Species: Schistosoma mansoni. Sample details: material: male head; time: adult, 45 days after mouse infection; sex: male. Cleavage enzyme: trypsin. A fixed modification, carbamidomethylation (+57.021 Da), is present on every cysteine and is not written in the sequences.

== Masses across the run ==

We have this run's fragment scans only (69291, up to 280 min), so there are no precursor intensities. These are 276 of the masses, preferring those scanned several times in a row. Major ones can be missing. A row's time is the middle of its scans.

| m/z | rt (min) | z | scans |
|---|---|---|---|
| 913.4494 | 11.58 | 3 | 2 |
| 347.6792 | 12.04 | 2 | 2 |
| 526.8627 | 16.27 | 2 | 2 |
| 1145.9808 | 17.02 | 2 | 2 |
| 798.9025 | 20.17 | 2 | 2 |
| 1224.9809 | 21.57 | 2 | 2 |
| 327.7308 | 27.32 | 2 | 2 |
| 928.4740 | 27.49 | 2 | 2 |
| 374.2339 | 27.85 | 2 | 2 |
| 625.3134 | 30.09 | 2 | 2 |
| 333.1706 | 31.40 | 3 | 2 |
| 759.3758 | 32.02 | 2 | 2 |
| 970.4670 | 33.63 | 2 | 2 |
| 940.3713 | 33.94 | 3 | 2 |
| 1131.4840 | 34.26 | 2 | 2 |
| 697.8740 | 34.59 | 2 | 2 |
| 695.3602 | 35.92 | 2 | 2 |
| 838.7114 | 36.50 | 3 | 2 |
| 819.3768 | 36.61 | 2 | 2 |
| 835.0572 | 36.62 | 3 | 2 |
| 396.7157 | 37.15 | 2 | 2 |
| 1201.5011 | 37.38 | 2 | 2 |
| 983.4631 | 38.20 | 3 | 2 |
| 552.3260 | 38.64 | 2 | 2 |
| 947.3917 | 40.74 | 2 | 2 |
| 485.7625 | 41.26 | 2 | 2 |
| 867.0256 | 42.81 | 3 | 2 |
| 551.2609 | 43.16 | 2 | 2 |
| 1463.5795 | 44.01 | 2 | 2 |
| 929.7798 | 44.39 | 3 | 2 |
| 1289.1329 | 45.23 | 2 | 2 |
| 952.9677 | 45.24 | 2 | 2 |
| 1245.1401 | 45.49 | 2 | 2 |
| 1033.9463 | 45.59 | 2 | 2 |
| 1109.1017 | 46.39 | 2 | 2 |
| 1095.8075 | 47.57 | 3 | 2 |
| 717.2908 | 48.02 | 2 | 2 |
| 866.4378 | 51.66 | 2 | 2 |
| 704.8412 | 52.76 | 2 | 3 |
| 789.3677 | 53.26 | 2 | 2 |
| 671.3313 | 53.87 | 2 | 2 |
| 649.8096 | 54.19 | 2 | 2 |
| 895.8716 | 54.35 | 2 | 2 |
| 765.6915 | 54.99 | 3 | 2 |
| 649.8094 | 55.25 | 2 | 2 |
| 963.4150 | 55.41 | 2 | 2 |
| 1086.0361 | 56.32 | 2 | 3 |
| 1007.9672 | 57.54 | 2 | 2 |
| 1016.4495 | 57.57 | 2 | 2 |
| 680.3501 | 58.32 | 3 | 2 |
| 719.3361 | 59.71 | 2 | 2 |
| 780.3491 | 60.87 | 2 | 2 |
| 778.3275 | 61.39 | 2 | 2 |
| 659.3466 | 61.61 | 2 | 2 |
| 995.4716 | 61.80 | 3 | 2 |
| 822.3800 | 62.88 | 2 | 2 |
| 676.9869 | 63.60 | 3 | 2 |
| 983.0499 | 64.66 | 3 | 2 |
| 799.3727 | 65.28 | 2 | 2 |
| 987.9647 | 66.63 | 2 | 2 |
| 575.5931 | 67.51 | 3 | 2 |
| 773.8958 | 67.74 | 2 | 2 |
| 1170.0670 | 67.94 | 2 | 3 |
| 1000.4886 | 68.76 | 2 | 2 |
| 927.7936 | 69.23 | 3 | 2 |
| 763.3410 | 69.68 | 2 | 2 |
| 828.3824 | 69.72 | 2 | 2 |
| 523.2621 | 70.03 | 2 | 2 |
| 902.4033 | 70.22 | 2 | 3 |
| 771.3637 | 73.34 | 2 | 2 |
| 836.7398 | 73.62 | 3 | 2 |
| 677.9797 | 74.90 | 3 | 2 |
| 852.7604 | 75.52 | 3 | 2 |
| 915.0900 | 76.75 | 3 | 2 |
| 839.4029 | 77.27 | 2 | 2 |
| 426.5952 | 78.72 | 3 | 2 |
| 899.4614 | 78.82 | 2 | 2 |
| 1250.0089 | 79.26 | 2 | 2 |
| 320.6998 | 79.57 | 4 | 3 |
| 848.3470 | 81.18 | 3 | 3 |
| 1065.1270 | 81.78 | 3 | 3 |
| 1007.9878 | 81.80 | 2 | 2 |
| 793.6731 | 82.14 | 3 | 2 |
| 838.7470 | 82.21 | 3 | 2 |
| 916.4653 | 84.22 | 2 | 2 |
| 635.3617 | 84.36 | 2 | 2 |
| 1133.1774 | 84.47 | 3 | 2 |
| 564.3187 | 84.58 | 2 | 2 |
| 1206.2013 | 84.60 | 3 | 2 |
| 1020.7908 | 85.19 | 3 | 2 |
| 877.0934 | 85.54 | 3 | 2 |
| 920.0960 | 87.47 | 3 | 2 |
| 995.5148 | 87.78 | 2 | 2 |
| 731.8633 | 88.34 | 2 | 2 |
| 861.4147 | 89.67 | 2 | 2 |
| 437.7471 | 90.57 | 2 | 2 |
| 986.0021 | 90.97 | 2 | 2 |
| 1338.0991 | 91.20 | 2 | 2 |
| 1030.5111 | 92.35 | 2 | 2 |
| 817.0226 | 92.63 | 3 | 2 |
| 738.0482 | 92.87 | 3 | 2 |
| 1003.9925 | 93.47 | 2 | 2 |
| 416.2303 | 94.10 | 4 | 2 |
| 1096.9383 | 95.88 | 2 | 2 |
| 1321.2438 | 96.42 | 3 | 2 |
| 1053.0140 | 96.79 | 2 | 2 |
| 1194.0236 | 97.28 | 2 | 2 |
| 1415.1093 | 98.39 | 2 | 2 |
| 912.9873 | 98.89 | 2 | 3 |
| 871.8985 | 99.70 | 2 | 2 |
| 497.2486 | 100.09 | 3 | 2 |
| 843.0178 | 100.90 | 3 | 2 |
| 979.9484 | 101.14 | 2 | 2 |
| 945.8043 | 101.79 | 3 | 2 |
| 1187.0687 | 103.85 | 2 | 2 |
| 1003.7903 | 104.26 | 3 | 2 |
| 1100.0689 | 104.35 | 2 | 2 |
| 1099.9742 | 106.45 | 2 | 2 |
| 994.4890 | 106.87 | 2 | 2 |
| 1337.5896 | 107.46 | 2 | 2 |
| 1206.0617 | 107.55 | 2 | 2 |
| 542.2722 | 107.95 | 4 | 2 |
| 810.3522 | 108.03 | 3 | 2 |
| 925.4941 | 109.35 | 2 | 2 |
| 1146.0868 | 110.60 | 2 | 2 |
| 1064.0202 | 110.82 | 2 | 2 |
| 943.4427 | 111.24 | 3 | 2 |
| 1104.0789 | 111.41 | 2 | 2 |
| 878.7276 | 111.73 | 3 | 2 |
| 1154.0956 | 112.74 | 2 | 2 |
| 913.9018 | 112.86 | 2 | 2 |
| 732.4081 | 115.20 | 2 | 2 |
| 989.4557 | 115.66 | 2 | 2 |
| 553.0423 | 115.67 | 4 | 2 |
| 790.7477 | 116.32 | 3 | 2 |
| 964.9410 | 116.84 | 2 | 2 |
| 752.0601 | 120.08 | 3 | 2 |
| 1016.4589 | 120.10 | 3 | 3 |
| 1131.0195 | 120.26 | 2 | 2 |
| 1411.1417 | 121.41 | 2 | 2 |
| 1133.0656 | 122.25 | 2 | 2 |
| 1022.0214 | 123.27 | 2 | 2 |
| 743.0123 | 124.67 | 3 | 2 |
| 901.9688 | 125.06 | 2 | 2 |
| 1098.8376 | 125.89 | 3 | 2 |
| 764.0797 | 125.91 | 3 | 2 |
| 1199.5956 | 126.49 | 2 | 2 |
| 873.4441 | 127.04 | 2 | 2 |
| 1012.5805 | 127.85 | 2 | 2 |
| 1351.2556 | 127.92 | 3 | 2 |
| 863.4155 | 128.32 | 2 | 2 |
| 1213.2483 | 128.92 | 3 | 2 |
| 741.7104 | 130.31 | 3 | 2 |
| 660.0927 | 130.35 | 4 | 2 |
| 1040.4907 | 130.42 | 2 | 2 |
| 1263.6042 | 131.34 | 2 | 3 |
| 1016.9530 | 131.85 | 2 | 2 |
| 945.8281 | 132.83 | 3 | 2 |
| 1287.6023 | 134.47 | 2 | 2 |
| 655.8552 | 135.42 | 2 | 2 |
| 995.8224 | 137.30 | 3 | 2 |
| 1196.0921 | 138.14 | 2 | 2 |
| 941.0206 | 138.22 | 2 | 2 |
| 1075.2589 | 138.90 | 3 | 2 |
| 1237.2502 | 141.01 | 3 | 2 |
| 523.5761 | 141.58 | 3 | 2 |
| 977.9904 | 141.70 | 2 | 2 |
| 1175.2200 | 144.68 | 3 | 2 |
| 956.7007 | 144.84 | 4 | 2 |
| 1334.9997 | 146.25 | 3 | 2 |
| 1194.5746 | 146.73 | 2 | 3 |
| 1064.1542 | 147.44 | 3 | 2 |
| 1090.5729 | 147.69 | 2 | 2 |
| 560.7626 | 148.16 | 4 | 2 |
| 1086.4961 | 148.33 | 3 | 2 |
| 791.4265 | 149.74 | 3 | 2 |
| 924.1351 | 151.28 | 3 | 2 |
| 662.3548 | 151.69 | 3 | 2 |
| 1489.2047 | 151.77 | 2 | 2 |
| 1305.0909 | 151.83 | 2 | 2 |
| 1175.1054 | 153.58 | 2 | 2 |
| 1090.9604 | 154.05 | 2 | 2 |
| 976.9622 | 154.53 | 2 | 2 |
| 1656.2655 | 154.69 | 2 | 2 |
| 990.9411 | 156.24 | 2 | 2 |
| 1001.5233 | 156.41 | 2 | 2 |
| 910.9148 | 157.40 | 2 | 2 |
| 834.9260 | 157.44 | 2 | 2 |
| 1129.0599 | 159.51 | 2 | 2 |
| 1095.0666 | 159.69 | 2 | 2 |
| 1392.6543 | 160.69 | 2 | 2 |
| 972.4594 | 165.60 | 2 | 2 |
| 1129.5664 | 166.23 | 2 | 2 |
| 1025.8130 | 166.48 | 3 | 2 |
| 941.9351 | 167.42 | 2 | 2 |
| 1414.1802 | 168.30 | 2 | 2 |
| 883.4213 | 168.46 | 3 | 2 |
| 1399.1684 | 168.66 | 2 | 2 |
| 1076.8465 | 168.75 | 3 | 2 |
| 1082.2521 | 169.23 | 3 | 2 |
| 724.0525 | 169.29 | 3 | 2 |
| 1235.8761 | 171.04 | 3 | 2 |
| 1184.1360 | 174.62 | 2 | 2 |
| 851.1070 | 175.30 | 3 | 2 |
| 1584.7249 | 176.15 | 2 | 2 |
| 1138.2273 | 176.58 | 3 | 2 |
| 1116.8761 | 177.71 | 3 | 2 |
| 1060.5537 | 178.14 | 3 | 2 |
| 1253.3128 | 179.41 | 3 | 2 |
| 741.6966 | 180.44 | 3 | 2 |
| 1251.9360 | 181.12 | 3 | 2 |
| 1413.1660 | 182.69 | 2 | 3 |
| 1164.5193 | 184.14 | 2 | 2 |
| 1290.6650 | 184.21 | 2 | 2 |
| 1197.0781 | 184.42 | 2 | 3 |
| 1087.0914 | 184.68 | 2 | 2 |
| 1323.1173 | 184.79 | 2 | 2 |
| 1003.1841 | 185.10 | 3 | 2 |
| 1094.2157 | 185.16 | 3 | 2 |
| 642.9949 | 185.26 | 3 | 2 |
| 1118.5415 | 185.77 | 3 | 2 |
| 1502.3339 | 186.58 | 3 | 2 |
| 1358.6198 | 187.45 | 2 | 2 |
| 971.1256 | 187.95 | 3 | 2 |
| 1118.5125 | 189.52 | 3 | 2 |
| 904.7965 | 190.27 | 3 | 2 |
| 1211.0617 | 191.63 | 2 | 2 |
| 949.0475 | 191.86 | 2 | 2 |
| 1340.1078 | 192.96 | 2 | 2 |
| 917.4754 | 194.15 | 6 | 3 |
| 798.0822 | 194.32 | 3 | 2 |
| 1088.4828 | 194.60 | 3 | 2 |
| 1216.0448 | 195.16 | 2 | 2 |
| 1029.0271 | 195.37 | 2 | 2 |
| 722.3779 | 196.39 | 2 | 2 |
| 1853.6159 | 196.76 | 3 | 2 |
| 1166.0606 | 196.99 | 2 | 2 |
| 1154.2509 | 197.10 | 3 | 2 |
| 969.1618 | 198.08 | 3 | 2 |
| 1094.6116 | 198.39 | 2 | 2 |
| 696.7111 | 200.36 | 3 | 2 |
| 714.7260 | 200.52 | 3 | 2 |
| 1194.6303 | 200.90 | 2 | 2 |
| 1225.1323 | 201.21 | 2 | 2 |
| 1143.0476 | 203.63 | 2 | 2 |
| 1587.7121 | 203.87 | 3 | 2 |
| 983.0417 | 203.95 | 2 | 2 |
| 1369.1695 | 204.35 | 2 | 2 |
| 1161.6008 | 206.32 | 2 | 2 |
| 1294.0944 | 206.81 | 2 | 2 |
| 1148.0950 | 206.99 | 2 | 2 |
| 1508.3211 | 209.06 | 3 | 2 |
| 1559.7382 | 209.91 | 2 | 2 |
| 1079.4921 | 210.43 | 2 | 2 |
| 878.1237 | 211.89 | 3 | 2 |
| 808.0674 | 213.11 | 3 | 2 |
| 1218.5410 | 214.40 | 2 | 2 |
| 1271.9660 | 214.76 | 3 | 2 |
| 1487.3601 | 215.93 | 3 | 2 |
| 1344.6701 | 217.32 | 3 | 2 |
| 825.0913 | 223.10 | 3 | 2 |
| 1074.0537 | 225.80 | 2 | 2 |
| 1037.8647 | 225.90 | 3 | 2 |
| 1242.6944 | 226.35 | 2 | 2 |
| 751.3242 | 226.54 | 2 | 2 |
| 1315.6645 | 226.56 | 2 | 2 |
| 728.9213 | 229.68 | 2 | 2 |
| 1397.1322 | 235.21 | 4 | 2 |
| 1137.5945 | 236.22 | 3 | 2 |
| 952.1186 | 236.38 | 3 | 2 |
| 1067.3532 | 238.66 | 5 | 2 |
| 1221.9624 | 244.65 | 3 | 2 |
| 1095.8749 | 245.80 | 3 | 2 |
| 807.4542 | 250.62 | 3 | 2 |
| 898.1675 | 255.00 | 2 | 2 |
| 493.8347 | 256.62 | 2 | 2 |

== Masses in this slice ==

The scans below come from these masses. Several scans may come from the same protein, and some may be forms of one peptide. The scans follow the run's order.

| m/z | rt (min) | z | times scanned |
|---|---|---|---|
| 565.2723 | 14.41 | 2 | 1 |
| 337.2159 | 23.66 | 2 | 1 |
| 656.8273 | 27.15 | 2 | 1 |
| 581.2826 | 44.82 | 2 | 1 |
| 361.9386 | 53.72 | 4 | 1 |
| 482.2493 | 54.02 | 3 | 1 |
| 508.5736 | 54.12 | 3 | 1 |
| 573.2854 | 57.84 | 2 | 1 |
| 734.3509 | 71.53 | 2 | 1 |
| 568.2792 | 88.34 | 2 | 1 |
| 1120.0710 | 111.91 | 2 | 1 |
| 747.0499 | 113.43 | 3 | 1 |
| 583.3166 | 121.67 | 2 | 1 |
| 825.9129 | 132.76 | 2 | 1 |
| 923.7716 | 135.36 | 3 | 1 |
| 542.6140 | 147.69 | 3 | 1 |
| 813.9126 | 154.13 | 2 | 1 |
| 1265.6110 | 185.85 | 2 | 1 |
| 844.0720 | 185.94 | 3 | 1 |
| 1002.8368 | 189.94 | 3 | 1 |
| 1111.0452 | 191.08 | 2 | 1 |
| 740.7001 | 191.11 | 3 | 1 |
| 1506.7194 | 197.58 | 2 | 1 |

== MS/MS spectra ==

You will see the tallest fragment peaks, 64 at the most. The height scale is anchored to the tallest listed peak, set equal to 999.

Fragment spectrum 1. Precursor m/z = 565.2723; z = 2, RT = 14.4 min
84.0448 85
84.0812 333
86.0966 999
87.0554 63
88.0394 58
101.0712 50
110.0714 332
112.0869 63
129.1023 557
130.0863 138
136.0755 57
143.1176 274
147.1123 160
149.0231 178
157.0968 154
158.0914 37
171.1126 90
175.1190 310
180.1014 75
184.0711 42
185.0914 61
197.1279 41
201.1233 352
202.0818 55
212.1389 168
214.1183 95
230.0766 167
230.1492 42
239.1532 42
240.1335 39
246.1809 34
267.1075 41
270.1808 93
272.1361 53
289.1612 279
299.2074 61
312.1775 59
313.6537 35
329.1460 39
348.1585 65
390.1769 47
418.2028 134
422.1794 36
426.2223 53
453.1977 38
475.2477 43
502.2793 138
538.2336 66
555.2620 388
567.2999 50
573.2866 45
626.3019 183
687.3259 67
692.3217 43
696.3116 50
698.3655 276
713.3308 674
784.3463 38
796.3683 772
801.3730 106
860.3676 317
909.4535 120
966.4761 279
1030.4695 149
Rank 1: VGIM[Oxidation]SAHENR
ID confidence: 0.99
Ion assignments: imm. L/I (86.0966) | y7-CH4SO (796.3683) | y6 (713.3308) | a2 (129.1023) | y4 (555.2620) | imm. H (110.0714) | y7 (860.3676) | y1 (175.1190) | y9-CH4SO (966.4761) | y2 (289.1612) | GI-CO internal (143.1176) | y5 (626.3019) | b2 (157.0968) | y9 (1030.4695) | y3 (418.2028) | y8-CH4SO (909.4535) | b3 (270.1808) | GI internal (171.1126) | imm. E-H2O (84.0448) | y4-NH3 (538.2336) | IM[Oxidation]S internal (348.1585) | imm. N (87.0554) | imm. R-NH3 (112.0869) | y2-NH3 (272.1361) | y6-NH3 (696.3116) | HE internal (267.1075) | y1-NH3 (158.0914) | y5++ (313.6537)
Apparently also in the isolation window: NDVNNFHNR (2+, m/z 565.26): b2 (230.0766) | b3 (329.1460) | y3 (426.2223) | y4 (573.2866) | y5 (687.3259) | y6 (801.3730)

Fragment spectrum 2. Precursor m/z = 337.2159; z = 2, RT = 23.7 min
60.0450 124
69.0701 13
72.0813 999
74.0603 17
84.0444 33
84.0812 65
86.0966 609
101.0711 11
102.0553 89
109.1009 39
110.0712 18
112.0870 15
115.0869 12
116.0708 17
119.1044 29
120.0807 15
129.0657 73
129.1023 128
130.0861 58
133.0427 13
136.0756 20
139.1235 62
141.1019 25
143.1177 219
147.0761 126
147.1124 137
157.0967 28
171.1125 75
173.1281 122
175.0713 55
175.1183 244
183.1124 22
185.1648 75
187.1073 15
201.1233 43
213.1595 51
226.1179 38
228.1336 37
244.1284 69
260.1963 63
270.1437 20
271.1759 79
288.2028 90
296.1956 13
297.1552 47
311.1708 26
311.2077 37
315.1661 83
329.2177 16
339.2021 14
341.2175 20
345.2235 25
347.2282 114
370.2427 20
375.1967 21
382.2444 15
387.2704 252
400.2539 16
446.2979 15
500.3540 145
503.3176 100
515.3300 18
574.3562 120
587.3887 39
Rank 1: VAGVSLK
ID confidence: 0.99
Ion assignments: imm. V (72.0813) | imm. L/I (86.0966) | a2 (143.1177) | y1 (147.1124) | y1-H2O (129.1023) | imm. S (60.0450) | SL-CO internal (173.1281) | y6 (574.3562) | y3 (347.2282) | y5 (503.3176) | AGVS internal (315.1661) | b2 (171.1125) | AG internal (129.0657) | GVS internal (244.1284) | imm. K-NH3 (84.0812) | y2 (260.1963) | y1-NH3 (130.0861) | SL internal (201.1233) | GVS-H2O internal (226.1179) | b3 (228.1336) | GV internal (157.0967) | SL-H2O internal (183.1124) | y3-H2O (329.2177) | y4 (446.2979) | VS internal (187.1073) | AG-CO internal (101.0711)

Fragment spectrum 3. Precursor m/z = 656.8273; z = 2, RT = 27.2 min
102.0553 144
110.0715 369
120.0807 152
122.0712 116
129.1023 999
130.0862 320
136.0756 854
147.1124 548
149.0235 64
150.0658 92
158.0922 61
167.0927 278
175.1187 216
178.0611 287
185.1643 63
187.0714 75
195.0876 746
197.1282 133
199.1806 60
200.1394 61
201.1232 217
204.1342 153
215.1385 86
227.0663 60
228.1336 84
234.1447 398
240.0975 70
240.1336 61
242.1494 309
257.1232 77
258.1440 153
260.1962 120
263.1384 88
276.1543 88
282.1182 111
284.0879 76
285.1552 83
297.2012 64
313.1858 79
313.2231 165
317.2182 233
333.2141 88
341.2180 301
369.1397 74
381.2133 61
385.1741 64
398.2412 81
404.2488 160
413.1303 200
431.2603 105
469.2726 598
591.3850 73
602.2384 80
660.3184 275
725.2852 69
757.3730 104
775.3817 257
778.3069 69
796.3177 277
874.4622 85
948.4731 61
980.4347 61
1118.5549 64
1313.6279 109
Rank 1: GHSNDVN[Deamidated]AIAVSK
ID confidence: 0.50
Not ruled out: GHSN[Deamidated]DVNAIAVSK [0.45]
Localization is not certain.
Ion assignments, taking the likeliest candidate: y1-H2O (129.1023) | b2 (195.0876) | y1 (147.1124) | y2 (234.1447) | imm. H (110.0715) | y1-NH3 (130.0862) | a2 (167.0927) | b8 (796.3177) | y4 (404.2488) | AVS internal (258.1440) | b3 (282.1182) | y3 (333.2141) | b8-H2O (778.3069) | b7 (725.2852) | y11 (1118.5549) | b10 (980.4347) | AVS-H2O internal (240.1336)

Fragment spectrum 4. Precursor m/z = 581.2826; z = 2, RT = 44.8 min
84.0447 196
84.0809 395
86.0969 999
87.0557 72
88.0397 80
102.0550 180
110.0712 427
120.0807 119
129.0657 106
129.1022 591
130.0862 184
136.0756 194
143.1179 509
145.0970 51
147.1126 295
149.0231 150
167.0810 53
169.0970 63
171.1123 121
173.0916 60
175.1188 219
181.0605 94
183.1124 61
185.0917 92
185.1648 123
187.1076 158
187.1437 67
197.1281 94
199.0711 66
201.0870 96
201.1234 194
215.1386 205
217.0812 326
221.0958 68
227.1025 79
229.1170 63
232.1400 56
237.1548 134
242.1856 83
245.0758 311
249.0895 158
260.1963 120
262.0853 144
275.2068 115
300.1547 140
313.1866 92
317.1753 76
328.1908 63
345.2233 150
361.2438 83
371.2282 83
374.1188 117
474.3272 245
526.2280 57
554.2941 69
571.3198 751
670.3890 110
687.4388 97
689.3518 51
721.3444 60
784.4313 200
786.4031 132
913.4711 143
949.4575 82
Rank 1: M[Oxidation]TENVPELGR
ID confidence: 0.99
Ion assignments: imm. L/I (86.0969) | y5 (571.3198) | y1 (175.1188) | y7 (784.4313) | imm. E-H2O (84.0447) | imm. E (102.0550) | b2 (249.0895) | y3 (345.2233) | y8 (913.4711) | ELG internal (300.1547) | y6 (670.3890) | b2-CH4SO (185.0917) | imm. N (87.0557) | y5-NH3 (554.2941) | a2 (221.0958) | y2 (232.1400)

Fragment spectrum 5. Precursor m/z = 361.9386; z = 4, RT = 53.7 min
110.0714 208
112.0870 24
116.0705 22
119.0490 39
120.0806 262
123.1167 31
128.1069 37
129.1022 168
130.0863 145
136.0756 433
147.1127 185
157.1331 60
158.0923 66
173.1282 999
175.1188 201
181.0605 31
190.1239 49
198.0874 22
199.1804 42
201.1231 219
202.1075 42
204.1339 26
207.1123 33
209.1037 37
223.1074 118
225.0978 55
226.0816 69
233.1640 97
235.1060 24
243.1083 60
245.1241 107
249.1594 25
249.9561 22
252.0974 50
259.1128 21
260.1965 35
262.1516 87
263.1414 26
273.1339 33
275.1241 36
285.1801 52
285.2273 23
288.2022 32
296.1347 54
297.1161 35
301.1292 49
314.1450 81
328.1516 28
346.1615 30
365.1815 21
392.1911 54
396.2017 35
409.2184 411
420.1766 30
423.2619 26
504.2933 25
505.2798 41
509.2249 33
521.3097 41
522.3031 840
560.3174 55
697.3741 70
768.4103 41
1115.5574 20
Rank 1: QNALSYAHHYLK
ID confidence: 0.99
Ion assignments: imm. Y (136.0756) | b4-H2O (409.2184) | imm. H (110.0714) | y1 (147.1127) | y1-H2O (129.1022) | y1-NH3 (130.0863) | b3 (314.1450) | y5 (697.3741) | b2-NH3 (226.0816) | b2 (243.1083) | b2-H2O (225.0978) | y4 (560.3174) | b3-H2O (296.1347) | y6 (768.4103) | b3-NH3 (297.1161) | y2 (260.1965) | YAHH internal (509.2249) | AHH internal (346.1615) | y3 (423.2619)

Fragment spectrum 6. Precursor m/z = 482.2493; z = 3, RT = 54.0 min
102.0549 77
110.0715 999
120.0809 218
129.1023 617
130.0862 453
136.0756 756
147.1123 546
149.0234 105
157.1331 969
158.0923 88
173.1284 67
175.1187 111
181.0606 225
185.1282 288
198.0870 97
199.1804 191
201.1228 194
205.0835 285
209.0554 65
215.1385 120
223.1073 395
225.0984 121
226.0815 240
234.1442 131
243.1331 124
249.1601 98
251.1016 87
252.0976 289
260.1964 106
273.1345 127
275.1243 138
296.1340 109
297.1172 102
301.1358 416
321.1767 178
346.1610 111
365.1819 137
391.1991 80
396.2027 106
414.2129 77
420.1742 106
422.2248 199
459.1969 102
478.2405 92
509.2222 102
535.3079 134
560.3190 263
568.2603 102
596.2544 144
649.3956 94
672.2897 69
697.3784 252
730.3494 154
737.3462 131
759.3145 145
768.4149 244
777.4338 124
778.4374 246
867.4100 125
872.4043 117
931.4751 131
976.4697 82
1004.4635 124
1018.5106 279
Same neutral mass as scan 5, in a different charge state and at about the same time. Recurring here: that scan's y1, y2, y4, y5 and y6.
Rank 1: QNALSYAHHYLK
ID confidence: 0.99
Ion assignments: imm. H (110.0715) | imm. Y (136.0756) | y1-H2O (129.1023) | y1 (147.1123) | y1-NH3 (130.0862) | y8 (1018.5106) | y4 (560.3190) | y5 (697.3784) | y6 (768.4149) | b2-NH3 (226.0815) | b7-H2O (730.3494) | y7 (931.4751) | b8-H2O (867.4100) | b9-H2O (1004.4635) | b2-H2O (225.0984) | AHH internal (346.1610) | b3-H2O (296.1340) | y2 (260.1964) | YAHH internal (509.2222) | b3-NH3 (297.1172) | SYAH internal (459.1969) | HYL internal (414.2129)

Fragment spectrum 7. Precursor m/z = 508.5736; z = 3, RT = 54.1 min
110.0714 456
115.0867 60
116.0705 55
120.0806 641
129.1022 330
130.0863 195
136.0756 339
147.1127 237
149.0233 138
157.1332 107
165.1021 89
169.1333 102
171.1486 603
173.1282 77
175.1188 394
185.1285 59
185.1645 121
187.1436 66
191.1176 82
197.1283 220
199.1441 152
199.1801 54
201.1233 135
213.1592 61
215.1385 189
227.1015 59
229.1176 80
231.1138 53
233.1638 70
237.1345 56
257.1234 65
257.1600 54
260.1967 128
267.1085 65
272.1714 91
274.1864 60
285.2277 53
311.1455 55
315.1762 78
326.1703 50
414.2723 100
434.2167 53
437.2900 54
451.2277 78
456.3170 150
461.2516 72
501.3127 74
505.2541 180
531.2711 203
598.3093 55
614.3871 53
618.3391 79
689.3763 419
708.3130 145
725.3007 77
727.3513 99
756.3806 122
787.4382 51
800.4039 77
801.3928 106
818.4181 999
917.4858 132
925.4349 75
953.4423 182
Rank 1: EFTGHNGYIACVR
ID confidence: 0.90
Ion assignments: imm. F (120.0806) | imm. H (110.0714) | y1 (175.1188) | imm. Y (136.0756) | y4 (505.2541) | y5 (618.3391) | b7-H2O (725.3007) | y2 (274.1864) | y2-NH3 (257.1600) | y3 (434.2167)

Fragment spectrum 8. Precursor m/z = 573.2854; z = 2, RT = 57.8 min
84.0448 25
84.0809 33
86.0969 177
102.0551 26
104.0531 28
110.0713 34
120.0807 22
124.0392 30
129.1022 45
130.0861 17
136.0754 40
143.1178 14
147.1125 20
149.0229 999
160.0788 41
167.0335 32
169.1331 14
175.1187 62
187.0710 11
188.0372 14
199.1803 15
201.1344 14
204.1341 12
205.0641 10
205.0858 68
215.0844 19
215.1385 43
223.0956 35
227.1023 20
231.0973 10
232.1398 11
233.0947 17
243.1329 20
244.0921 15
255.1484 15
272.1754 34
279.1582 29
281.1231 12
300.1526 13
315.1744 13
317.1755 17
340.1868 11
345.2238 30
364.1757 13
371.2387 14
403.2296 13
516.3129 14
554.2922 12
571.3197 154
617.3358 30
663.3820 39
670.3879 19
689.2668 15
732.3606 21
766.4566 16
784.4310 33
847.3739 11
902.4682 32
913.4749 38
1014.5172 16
Relative to scan 4, this peptide measures about 15.99 Da lighter. Shared peaks include scan 4's y1, y2, y3, y5, y6, y7 and y8. Shifted by that mass: scan 4's b2 to 233.0947.
Rank 1: MTENVPELGR
ID confidence: 0.99
Ion assignments: imm. L/I (86.0969) | y5 (571.3197) | y1 (175.1187) | y8 (913.4749) | y7 (784.4310) | y3 (345.2238) | imm. M (104.0531) | imm. E (102.0551) | imm. E-H2O (84.0448) | y6 (670.3879) | b2-H2O (215.0844) | b2 (233.0947) | y9 (1014.5172) | y5-NH3 (554.2922) | y2 (232.1398) | PEL internal (340.1868)
Apparently also in the isolation window: LEGLDSQLNR (2+, m/z 572.80): b2 (243.1329) | b3 (300.1526) | y5 (617.3358) | y6 (732.3606) | y8 (902.4682)

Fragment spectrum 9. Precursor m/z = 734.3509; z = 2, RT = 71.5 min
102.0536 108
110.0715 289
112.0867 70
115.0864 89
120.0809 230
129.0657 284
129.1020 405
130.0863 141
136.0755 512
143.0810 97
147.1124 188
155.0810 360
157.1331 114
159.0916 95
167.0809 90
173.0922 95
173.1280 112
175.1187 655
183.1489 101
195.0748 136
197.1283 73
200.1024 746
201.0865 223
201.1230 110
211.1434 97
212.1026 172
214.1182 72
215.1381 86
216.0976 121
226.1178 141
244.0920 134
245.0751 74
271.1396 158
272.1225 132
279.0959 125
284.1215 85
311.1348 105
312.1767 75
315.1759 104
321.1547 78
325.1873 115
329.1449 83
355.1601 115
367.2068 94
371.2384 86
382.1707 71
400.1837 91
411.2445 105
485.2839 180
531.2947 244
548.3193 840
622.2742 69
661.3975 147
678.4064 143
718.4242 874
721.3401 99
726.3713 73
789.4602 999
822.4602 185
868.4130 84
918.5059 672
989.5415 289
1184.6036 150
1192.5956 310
Rank 1: QM[Oxidation]PNLFVSASSDR
ID confidence: 0.90
Ion assignments: y1 (175.1187) | y11 (1192.5956) | imm. F (120.0809) | b2-CH4SO (212.1026) | y7 (721.3401) | y8 (868.4130) | imm. R-NH3 (112.0867) | y6 (622.2742)

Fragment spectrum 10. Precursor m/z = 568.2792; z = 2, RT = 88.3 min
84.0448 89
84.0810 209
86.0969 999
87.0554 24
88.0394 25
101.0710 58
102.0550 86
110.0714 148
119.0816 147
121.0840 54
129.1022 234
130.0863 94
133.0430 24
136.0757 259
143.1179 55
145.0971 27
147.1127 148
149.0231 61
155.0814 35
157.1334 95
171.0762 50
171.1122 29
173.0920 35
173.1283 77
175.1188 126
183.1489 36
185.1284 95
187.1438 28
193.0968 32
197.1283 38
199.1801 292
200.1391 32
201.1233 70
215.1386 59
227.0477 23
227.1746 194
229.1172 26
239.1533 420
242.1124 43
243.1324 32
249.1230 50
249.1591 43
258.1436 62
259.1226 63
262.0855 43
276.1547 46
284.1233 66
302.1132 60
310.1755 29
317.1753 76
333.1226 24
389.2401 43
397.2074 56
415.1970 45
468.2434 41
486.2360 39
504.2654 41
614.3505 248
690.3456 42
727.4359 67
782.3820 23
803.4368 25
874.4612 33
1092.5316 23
Rank 1: TCALWDIEK
ID confidence: 0.90
Ion assignments: imm. L/I (86.0969) | y1-H2O (129.1022) | imm. K-NH3 (84.0810) | y1 (147.1127) | y1-NH3 (130.0863) | imm. E-H2O (84.0448) | imm. E (102.0550) | y2-H2O (258.1436) | y2 (276.1547) | LWD internal (415.1970) | y3 (389.2401) | b2 (262.0855) | y5 (690.3456) | y4 (504.2654) | ALWD internal (486.2360) | y7 (874.4612) | imm. D (88.0394) | y6 (803.4368) | imm. C(cam) (133.0430) | b3 (333.1226)

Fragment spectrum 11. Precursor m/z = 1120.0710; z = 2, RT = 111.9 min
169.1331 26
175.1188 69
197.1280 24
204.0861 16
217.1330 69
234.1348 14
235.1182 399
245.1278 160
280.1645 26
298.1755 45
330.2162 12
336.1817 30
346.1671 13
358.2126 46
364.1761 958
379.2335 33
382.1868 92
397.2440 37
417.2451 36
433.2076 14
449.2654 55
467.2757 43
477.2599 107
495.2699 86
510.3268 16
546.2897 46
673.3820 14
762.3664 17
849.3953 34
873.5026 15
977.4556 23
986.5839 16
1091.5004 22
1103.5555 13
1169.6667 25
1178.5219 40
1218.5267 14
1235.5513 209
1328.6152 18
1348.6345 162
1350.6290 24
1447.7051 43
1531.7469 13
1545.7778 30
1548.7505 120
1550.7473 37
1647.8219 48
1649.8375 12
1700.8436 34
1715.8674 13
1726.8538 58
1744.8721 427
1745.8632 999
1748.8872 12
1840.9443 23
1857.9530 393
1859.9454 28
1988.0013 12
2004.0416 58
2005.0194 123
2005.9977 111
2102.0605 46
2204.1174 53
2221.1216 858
Rank 1: HPFIPVTVIGSNQSSEELER
ID confidence: 0.99
Ion assignments: b3-H2O (364.1761) | y16 (1744.8721) | b2 (235.1182) | y17 (1857.9530) | y11 (1235.5513) | y12 (1348.6345) | PF internal (245.1278) | y18 (2005.0194) | y14 (1548.7505) | b4-H2O (477.2599) | b3 (382.1868) | b4 (495.2699) | y1 (175.1188) | PF-CO internal (217.1330) | y16-H2O (1726.8538) | y15 (1647.8219) | PFI internal (358.2126) | y4 (546.2897) | y19 (2102.0605) | PVT internal (298.1755) | a4 (467.2757) | y13 (1447.7051) | y10 (1178.5219) | PVTV internal (397.2440) | y3 (417.2451) | y7 (849.3953) | PVT-H2O internal (280.1645) | PV-CO internal (169.1331) | PV internal (197.1280) | y8 (977.4556) | y17-NH3 (1840.9443) | y9 (1091.5004) | y6 (762.3664) | b9-H2O (986.5839) | PVTVI internal (510.3268) | b8-H2O (873.5026) | b6-H2O (673.3820) | y11-NH3 (1218.5267) | y18-NH3 (1988.0013)

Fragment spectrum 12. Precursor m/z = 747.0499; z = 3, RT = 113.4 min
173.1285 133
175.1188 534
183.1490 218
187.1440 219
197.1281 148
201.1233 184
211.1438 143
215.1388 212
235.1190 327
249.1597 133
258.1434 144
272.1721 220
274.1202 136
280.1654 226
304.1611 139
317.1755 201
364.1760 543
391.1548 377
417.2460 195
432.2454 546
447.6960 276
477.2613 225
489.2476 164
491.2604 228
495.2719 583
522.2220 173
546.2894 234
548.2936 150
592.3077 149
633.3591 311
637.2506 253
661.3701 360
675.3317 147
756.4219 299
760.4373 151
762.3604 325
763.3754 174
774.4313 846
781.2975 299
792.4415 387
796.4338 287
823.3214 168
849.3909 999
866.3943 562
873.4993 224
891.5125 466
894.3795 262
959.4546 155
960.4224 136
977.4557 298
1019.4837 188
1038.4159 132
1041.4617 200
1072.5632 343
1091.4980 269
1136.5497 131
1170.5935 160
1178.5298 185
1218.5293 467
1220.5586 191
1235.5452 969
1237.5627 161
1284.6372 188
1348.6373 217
Same neutral mass as scan 11, in a different charge state, but 2 min later. Shared peaks include that scan's y4, y6, y7, y8, y9, y10, y11 and y12.
Rank 1: HPFIPVTVIGSNQSSEELER
ID confidence: 0.99
Ion assignments: y7 (849.3909) | y11 (1235.5452) | b7-H2O (774.4313) | b4 (495.2719) | b3-H2O (364.1760) | y1 (175.1188) | y11-NH3 (1218.5293) | b8 (891.5125) | b7 (792.4415) | b2 (235.1190) | y6 (762.3604) | y8 (977.4557) | y9 (1091.4980) | y4 (546.2894) | b4-H2O (477.2613) | b8-H2O (873.4993) | IP-CO internal (183.1490) | y12 (1348.6373) | y3 (417.2460) | y10 (1178.5298) | VT internal (201.1233) | PV internal (197.1281) | y5 (675.3317) | IGS internal (258.1434) | IP internal (211.1438) | y2 (304.1611) | y8-NH3 (960.4224) | VT-CO internal (173.1285)

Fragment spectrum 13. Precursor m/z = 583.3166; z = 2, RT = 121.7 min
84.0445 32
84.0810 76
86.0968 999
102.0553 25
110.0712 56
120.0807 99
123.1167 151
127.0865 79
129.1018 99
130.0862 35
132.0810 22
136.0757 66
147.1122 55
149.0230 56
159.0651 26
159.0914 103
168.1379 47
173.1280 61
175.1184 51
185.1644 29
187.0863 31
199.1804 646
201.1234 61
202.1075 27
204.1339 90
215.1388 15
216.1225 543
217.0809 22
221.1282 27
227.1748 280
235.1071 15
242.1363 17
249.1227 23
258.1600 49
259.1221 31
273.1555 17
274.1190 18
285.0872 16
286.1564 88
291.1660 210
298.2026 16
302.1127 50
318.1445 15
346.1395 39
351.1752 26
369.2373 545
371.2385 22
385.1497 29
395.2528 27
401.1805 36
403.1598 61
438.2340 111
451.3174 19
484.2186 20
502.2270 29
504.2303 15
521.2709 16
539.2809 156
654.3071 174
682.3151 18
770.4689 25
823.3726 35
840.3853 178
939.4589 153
Rank 1: LIVWDTFSGK
ID confidence: 0.99
Ion assignments: imm. L/I (86.0968) | a2 (199.1804) | b2 (227.1748) | y3 (291.1660) | y7 (840.3853) | y6 (654.3071) | y5 (539.2809) | y8 (939.4589) | y4 (438.2340) | imm. W (159.0914) | y1-H2O (129.1018) | imm. F (120.0807) | y2 (204.1339) | VW internal (286.1564) | imm. K-NH3 (84.0810) | WDT internal (403.1598) | y1 (147.1122) | WD internal (302.1127) | VW-CO internal (258.1600) | VWD internal (401.1805) | y1-NH3 (130.0862) | WDT-H2O internal (385.1497) | VWDT internal (502.2270) | TF-CO internal (221.1282) | TF internal (249.1227) | DT internal (217.0809) | WD-CO internal (274.1190) | y3-H2O (273.1555) | y5-H2O (521.2709) | FS internal (235.1071)

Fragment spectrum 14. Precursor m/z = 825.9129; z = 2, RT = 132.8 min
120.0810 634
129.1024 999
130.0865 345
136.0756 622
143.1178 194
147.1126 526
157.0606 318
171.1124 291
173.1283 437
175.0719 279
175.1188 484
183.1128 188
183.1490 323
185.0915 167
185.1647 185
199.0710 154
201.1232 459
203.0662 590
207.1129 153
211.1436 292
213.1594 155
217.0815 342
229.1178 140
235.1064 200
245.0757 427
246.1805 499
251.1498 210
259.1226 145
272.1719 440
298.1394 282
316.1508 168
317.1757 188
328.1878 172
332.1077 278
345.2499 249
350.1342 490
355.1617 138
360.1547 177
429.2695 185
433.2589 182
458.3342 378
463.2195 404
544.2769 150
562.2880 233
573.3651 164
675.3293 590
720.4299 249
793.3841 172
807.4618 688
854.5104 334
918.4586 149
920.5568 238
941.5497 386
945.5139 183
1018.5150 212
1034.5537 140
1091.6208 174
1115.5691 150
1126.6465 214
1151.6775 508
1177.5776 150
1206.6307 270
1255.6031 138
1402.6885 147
Rank 1: LSDEDGNLSFDLVVK
ID confidence: 0.99
Ion assignments: y1-H2O (129.1024) | y7 (807.4618) | imm. F (120.0810) | y1 (147.1126) | y2 (246.1805) | SFD internal (350.1342) | b2 (201.1232) | a2 (173.1283) | LSFD internal (463.2195) | y4 (458.3342) | y1-NH3 (130.0865) | b3-H2O (298.1394) | SDE internal (332.1077) | y11 (1206.6307) | y3 (345.2499) | y6 (720.4299) | y8 (920.5568) | b2-H2O (183.1128) | y10 (1091.6208) | DLV internal (328.1878) | b3 (316.1508) | y5 (573.3651)

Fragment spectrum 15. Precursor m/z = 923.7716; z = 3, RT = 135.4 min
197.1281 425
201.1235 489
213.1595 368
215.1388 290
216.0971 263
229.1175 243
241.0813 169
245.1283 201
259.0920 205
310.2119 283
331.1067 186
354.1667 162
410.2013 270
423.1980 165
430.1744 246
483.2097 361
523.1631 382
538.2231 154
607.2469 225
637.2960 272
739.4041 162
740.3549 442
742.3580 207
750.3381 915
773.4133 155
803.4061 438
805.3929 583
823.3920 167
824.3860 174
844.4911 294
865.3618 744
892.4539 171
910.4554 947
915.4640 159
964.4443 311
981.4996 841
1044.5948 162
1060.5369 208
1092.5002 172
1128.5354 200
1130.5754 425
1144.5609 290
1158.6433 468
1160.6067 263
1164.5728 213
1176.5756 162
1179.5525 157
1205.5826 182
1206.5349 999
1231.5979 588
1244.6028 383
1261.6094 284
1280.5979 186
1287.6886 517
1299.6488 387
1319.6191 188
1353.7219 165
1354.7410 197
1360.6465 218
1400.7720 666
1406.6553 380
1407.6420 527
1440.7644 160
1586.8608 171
Rank 1: unassigned

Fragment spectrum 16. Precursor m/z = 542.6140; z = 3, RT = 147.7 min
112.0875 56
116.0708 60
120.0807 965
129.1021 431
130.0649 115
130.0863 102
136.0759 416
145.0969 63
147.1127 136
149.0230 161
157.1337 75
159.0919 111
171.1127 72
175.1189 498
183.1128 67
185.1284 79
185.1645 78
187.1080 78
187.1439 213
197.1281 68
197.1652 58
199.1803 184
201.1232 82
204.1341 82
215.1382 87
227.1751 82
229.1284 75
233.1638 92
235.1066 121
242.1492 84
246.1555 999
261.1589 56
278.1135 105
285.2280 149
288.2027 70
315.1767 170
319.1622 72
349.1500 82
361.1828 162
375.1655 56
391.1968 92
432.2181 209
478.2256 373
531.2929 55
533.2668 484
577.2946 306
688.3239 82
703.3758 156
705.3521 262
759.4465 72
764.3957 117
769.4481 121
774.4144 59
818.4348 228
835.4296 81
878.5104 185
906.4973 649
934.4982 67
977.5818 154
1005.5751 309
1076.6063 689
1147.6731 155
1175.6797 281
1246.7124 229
Rank 1: YNAAQFLLQVSSER
ID confidence: 0.99
Ion assignments: imm. F (120.0807) | y1 (175.1189) | imm. Y (136.0759) | y4 (478.2256) | y5 (577.2946) | y6 (705.3521) | y7 (818.4348) | b2 (278.1135) | y3 (391.1968) | b3 (349.1500) | y6-NH3 (688.3239) | imm. R-NH3 (112.0875)

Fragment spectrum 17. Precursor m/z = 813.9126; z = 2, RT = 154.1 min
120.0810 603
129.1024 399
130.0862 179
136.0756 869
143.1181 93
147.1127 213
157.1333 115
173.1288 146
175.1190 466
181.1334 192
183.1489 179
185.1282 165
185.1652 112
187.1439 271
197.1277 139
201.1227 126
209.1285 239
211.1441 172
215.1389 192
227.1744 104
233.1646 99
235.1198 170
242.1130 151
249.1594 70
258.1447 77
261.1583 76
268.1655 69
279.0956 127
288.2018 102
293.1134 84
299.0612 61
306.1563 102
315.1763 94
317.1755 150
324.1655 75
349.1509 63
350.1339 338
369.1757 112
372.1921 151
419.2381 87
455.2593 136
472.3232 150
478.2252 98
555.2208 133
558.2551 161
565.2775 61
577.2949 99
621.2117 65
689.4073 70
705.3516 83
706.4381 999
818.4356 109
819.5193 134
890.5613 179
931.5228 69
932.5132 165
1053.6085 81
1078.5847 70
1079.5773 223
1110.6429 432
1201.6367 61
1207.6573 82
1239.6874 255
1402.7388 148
Against scan 16, the neutral mass is about 0.99 Da heavier. Recurring here: scan 16's y1, y4, y5, y6 and y7. Moved by the same mass: that scan's b2 to 279.0956, b3 to 350.1339.
Rank 1: YN[Deamidated]AAQFLLQVSSER
ID confidence: 0.99
Ion assignments: imm. Y (136.0756) | imm. F (120.0810) | y1 (175.1190) | b3 (350.1339) | b2 (279.0956) | y7 (818.4356) | y5 (577.2949) | y4 (478.2252) | y6 (705.3516) | y9 (1078.5847) | y8 (931.5228)

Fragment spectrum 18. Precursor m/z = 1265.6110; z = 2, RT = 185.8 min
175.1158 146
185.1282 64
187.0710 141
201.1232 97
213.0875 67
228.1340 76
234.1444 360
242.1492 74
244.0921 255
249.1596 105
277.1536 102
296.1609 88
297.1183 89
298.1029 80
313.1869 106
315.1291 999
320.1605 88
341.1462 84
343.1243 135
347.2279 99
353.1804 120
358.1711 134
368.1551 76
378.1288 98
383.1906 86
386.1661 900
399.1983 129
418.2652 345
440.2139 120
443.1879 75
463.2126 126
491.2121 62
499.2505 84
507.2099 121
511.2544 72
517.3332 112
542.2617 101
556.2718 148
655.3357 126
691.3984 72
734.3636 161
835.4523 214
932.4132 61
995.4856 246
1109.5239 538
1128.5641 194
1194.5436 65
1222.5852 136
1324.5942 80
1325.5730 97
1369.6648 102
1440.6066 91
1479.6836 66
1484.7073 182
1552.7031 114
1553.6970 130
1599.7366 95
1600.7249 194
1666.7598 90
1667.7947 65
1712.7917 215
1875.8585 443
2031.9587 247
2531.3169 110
Rank 1: ADQAIGVYIDDFINCGSSSVAISK
ID confidence: 0.99
Ion assignments: b3 (315.1291) | b4 (386.1661) | y11 (1109.5239) | y17 (1875.8585) | y2 (234.1444) | y4 (418.2652) | DQ internal (244.0921) | y19 (2031.9587) | y10 (995.4856) | y16 (1712.7917) | y9 (835.4523) | y14 (1484.7073) | b6 (556.2718) | b2 (187.0710) | a4 (358.1711) | b7 (655.3357) | YIDD internal (507.2099) | y5 (517.3332) | QAI internal (313.1869) | YI-CO internal (249.1596) | y13 (1369.6648) | YI internal (277.1536) | y3 (347.2279) | DDF internal (378.1288) | IS internal (201.1232) | y15 (1599.7366) | b3-H2O (297.1183) | GVY internal (320.1605) | b5 (499.2505) | b3-NH3 (298.1029) | IN internal (228.1340) | b4-H2O (368.1551) | AIG internal (242.1492) | y7 (691.3984) | AI internal (185.1282) | IDDF internal (491.2121)

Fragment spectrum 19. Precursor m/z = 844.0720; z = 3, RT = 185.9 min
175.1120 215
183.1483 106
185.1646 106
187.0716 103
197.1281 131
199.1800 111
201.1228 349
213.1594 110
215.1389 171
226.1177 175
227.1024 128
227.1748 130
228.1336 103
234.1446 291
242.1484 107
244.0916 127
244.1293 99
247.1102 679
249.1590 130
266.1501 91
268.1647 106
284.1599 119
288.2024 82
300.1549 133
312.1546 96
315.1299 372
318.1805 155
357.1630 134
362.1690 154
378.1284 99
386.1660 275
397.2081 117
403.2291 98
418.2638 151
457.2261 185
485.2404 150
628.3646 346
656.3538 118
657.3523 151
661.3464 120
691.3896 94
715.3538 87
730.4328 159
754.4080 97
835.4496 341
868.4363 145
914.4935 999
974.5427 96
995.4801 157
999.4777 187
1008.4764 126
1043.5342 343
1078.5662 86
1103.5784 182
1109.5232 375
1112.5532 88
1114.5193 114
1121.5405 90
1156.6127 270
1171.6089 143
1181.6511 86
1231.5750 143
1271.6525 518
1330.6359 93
Same neutral mass as scan 18, at another charge and at about the same time. Recurring here: scan 18's b3, b4, y2, y4, y7, y9, y10 and y11.
Rank 1: ADQAIGVYIDDFINCGSSSVAISK
ID confidence: 0.90
Ion assignments: y11 (1109.5232) | b3 (315.1299) | y4-NH3++ (201.1228) | y9 (835.4496) | y2 (234.1446) | b4 (386.1660) | y10 (995.4801) | y4 (418.2638) | AIG internal (242.1484) | b2 (187.0716) | DDF internal (378.1284) | y7 (691.3896)

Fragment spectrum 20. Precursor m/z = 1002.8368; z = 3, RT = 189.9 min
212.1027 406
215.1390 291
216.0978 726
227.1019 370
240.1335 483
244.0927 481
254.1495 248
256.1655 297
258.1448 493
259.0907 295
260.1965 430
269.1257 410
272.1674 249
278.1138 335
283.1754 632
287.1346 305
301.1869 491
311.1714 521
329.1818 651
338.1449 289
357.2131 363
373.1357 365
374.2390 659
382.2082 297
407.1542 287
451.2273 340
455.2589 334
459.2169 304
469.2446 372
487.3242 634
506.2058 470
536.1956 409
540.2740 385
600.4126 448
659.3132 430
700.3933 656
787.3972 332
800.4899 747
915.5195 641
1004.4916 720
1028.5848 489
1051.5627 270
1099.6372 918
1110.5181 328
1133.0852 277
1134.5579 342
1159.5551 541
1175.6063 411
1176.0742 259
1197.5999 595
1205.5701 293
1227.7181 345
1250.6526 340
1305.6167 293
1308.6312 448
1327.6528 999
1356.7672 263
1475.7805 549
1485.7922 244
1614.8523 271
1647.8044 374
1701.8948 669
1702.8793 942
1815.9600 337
Rank 1: AGSIASAVYNEEISEEEKALDAEILNLK
ID confidence: 0.90
Ion assignments: y10 (1099.6372) | y7 (800.4899) | b3 (216.0978) | y15 (1701.8948) | y3 (374.2390) | b4 (329.1818) | y8 (915.5195) | y4 (487.3242) | b4-H2O (311.1714) | GSI internal (258.1448) | a4 (301.1869) | y9 (1028.5848) | GSI-H2O internal (240.1335) | b25-NH3++ (1308.6312) | y5 (600.4126) | y2 (260.1965) | y20++ (1175.6063) | YNEE internal (536.1956) | b7-H2O (540.2740) | b6-H2O (469.2446) | NEE internal (373.1357) | y3-NH3 (357.2131) | y11 (1227.7181) | b5-H2O (382.2082) | b13 (1305.6167) | YNE internal (407.1542) | y14 (1614.8523) | y12 (1356.7672) | y13 (1485.7922)

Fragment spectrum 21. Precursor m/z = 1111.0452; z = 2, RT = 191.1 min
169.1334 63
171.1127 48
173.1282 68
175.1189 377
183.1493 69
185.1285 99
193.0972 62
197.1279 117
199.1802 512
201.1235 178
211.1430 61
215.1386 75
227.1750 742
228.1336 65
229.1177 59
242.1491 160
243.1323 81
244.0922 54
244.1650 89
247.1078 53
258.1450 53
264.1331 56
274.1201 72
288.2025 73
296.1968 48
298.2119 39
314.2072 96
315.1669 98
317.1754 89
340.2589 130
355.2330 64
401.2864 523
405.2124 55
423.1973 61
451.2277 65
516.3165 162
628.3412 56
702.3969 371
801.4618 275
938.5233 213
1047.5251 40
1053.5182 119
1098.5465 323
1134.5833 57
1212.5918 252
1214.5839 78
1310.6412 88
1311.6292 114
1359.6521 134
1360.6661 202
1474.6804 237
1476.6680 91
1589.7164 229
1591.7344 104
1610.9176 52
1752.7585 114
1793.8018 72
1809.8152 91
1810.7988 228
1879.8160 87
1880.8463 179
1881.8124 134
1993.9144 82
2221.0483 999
Rank 1: LLLAGYDDFNCHVWDLLR with an M+1 precursor
ID confidence: 0.99
Ion assignments: b2 (227.1750) | y3 (401.2864) | a2 (199.1802) | y1 (175.1189) | y5 (702.3969) | y8 (1098.5465) | y6 (801.4618) | y9 (1212.5918) | y11 (1474.6804) | y12 (1589.7164) | y7 (938.5233) | y10 M+1 (1360.6661) | y15 (1880.8463) | DL-CO internal (201.1235) | y4 (516.3165) | LAG internal (242.1491) | y10 (1359.6521) | b3 (340.2589) | y13 (1752.7585) | LA internal (185.1285) | y14 (1809.8152) | y16 (1993.9144) | y2 (288.2025) | LLAG internal (355.2330) | DL internal (229.1177) | LAGY internal (405.2124) | LLA internal (298.2119)

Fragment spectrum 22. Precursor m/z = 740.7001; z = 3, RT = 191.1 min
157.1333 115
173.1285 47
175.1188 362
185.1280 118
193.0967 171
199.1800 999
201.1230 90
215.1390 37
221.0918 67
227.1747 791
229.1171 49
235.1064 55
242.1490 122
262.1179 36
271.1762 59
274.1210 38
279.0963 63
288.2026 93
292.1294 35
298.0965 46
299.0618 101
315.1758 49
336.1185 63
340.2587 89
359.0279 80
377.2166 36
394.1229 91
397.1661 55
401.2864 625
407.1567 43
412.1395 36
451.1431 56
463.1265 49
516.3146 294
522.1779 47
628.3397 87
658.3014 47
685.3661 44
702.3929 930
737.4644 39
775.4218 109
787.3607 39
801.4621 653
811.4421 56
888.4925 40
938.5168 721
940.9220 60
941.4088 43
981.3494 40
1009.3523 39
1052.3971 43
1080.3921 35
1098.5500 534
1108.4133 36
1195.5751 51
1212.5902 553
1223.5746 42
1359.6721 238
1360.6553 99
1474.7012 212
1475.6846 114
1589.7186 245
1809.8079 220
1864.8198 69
Rank 1: LLLAGYDDFNCHVWDLLR
ID confidence: 0.99
Ion assignments: a2 (199.1800) | y5 (702.3929) | b2 (227.1747) | y7 (938.5168) | y6 (801.4621) | y3 (401.2864) | y9 (1212.5902) | y8 (1098.5500) | y1 (175.1188) | y4 (516.3146) | y12 (1589.7186) | y10 (1359.6721) | y14 (1809.8079) | y11 (1474.7012) | GY-CO internal (193.0967) | LAG internal (242.1490) | LA internal (185.1280) | LA-CO internal (157.1333) | y2 (288.2026) | YDD internal (394.1229) | DL-CO internal (201.1230) | b3 (340.2587) | GY internal (221.0918) | YD internal (279.0963) | GYD internal (336.1185) | y15++ (940.9220) | y2-NH3 (271.1762) | GYDD internal (451.1431) | CHV internal (397.1661) | y9-NH3 (1195.5751) | DL internal (229.1171) | CH internal (298.0965) | y5-NH3 (685.3661) | AGYD internal (407.1567) | NCH internal (412.1395) | FN internal (262.1179) | AGY internal (292.1294)

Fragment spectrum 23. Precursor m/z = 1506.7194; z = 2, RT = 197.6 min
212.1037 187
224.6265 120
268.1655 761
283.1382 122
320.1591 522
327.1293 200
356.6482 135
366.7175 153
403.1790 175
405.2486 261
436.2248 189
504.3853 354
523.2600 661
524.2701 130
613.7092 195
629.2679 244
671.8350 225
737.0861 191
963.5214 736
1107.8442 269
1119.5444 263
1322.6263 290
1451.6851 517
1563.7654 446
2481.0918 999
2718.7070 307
Rank 1: ITAFVPNDGCLNFIEENDEVLVSGFGR
ID confidence: 0.60
Ion assignments: y22 (2481.0918) | b3-H2O (268.1655) | y9 (963.5214) | y5 (523.2600) | TAF internal (320.1591) | y14 (1563.7654) | PND internal (327.1293) | y4 (436.2248) | PN internal (212.1037)

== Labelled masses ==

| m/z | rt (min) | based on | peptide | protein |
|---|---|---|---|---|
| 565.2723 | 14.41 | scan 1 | VGIM[Oxidation]SAHENR | Putative guanine nucleotide-binding protein beta 1, 4 (G protein beta1, 4) (G4VTR5) |
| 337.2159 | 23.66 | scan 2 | VAGVSLK | Small ribosomal subunit protein uS12 (G4VRC6) |
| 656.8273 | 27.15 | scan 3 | GHSNDVN[Deamidated]AIAVSK (site uncertain) | Putative guanine nucleotide-binding protein beta 1, 4 (G protein beta1, 4) (G4VTR5) |
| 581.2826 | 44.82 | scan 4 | M[Oxidation]TENVPELGR | Putative guanine nucleotide-binding protein beta 1, 4 (G protein beta1, 4) (G4VTR5) |
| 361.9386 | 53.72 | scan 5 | QNALSYAHHYLK | Putative gelsolin (A0A3Q0KUI2) |
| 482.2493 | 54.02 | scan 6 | QNALSYAHHYLK | Putative gelsolin (A0A3Q0KUI2) |
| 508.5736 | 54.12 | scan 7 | EFTGHNGYIACVR | Putative guanine nucleotide-binding protein beta 1, 4 (G protein beta1, 4) (G4VTR5) |
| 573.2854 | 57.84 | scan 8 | MTENVPELGR | Putative guanine nucleotide-binding protein beta 1, 4 (G protein beta1, 4) (G4VTR5) |
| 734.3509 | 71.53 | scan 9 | QM[Oxidation]PNLFVSASSDR | Putative guanine nucleotide-binding protein beta 1, 4 (G protein beta1, 4) (G4VTR5) |
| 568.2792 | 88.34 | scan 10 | TCALWDIEK | Putative guanine nucleotide-binding protein beta 1, 4 (G protein beta1, 4) (G4VTR5) |
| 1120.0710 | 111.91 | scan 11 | HPFIPVTVIGSNQSSEELER | Putative gelsolin (A0A3Q0KUI2) |
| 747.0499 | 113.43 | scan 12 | HPFIPVTVIGSNQSSEELER | Putative gelsolin (A0A3Q0KUI2) |
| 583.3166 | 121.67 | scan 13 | LIVWDTFSGK | Putative guanine nucleotide-binding protein beta 1, 4 (G protein beta1, 4) (G4VTR5) |
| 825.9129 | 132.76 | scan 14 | LSDEDGNLSFDLVVK | Putative gelsolin (A0A3Q0KUI2) |
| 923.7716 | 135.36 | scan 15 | no label | - |
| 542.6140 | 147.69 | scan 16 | YNAAQFLLQVSSER | Putative gelsolin (A0A3Q0KUI2) |
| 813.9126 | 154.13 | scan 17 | YN[Deamidated]AAQFLLQVSSER | Putative gelsolin (A0A3Q0KUI2) |
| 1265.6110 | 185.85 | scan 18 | ADQAIGVYIDDFINCGSSSVAISK | Putative guanine nucleotide-binding protein beta 1, 4 (G protein beta1, 4) (G4VTR5) |
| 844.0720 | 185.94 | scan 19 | ADQAIGVYIDDFINCGSSSVAISK | Putative guanine nucleotide-binding protein beta 1, 4 (G protein beta1, 4) (G4VTR5) |
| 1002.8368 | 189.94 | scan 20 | AGSIASAVYNEEISEEEKALDAEILNLK | Putative guanine nucleotide-binding protein beta 1, 4 (G protein beta1, 4) (G4VTR5) |
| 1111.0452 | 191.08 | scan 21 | LLLAGYDDFNCHVWDLLR with an M+1 precursor | Putative guanine nucleotide-binding protein beta 1, 4 (G protein beta1, 4) (G4VTR5) |
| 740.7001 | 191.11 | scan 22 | LLLAGYDDFNCHVWDLLR | Putative guanine nucleotide-binding protein beta 1, 4 (G protein beta1, 4) (G4VTR5) |
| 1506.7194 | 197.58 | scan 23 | ITAFVPNDGCLNFIEENDEVLVSGFGR (uncertain) | Small ribosomal subunit protein uS12 (G4VRC6), if the peptide is right |

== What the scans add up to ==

- Scans 1, 3, 4, 7, 8, 9, 10, 13, 18, 19, 20, 21 and 22: 10 peptides of Putative guanine nucleotide-binding protein beta 1, 4 (G protein beta1, 4) (G4VTR5). These scans cover residues 20-47, 65-74, 111-120, 170-182, 197-205, 214-239, 291-314, 318-335 and 339-348 of its 376 residues.
- Scans 5, 6, 11, 12, 14, 16 and 17: 4 peptides of Putative gelsolin (A0A3Q0KUI2). These scans cover residues 219-232, 277-291, 327-338 and 342-361 of its 373 residues.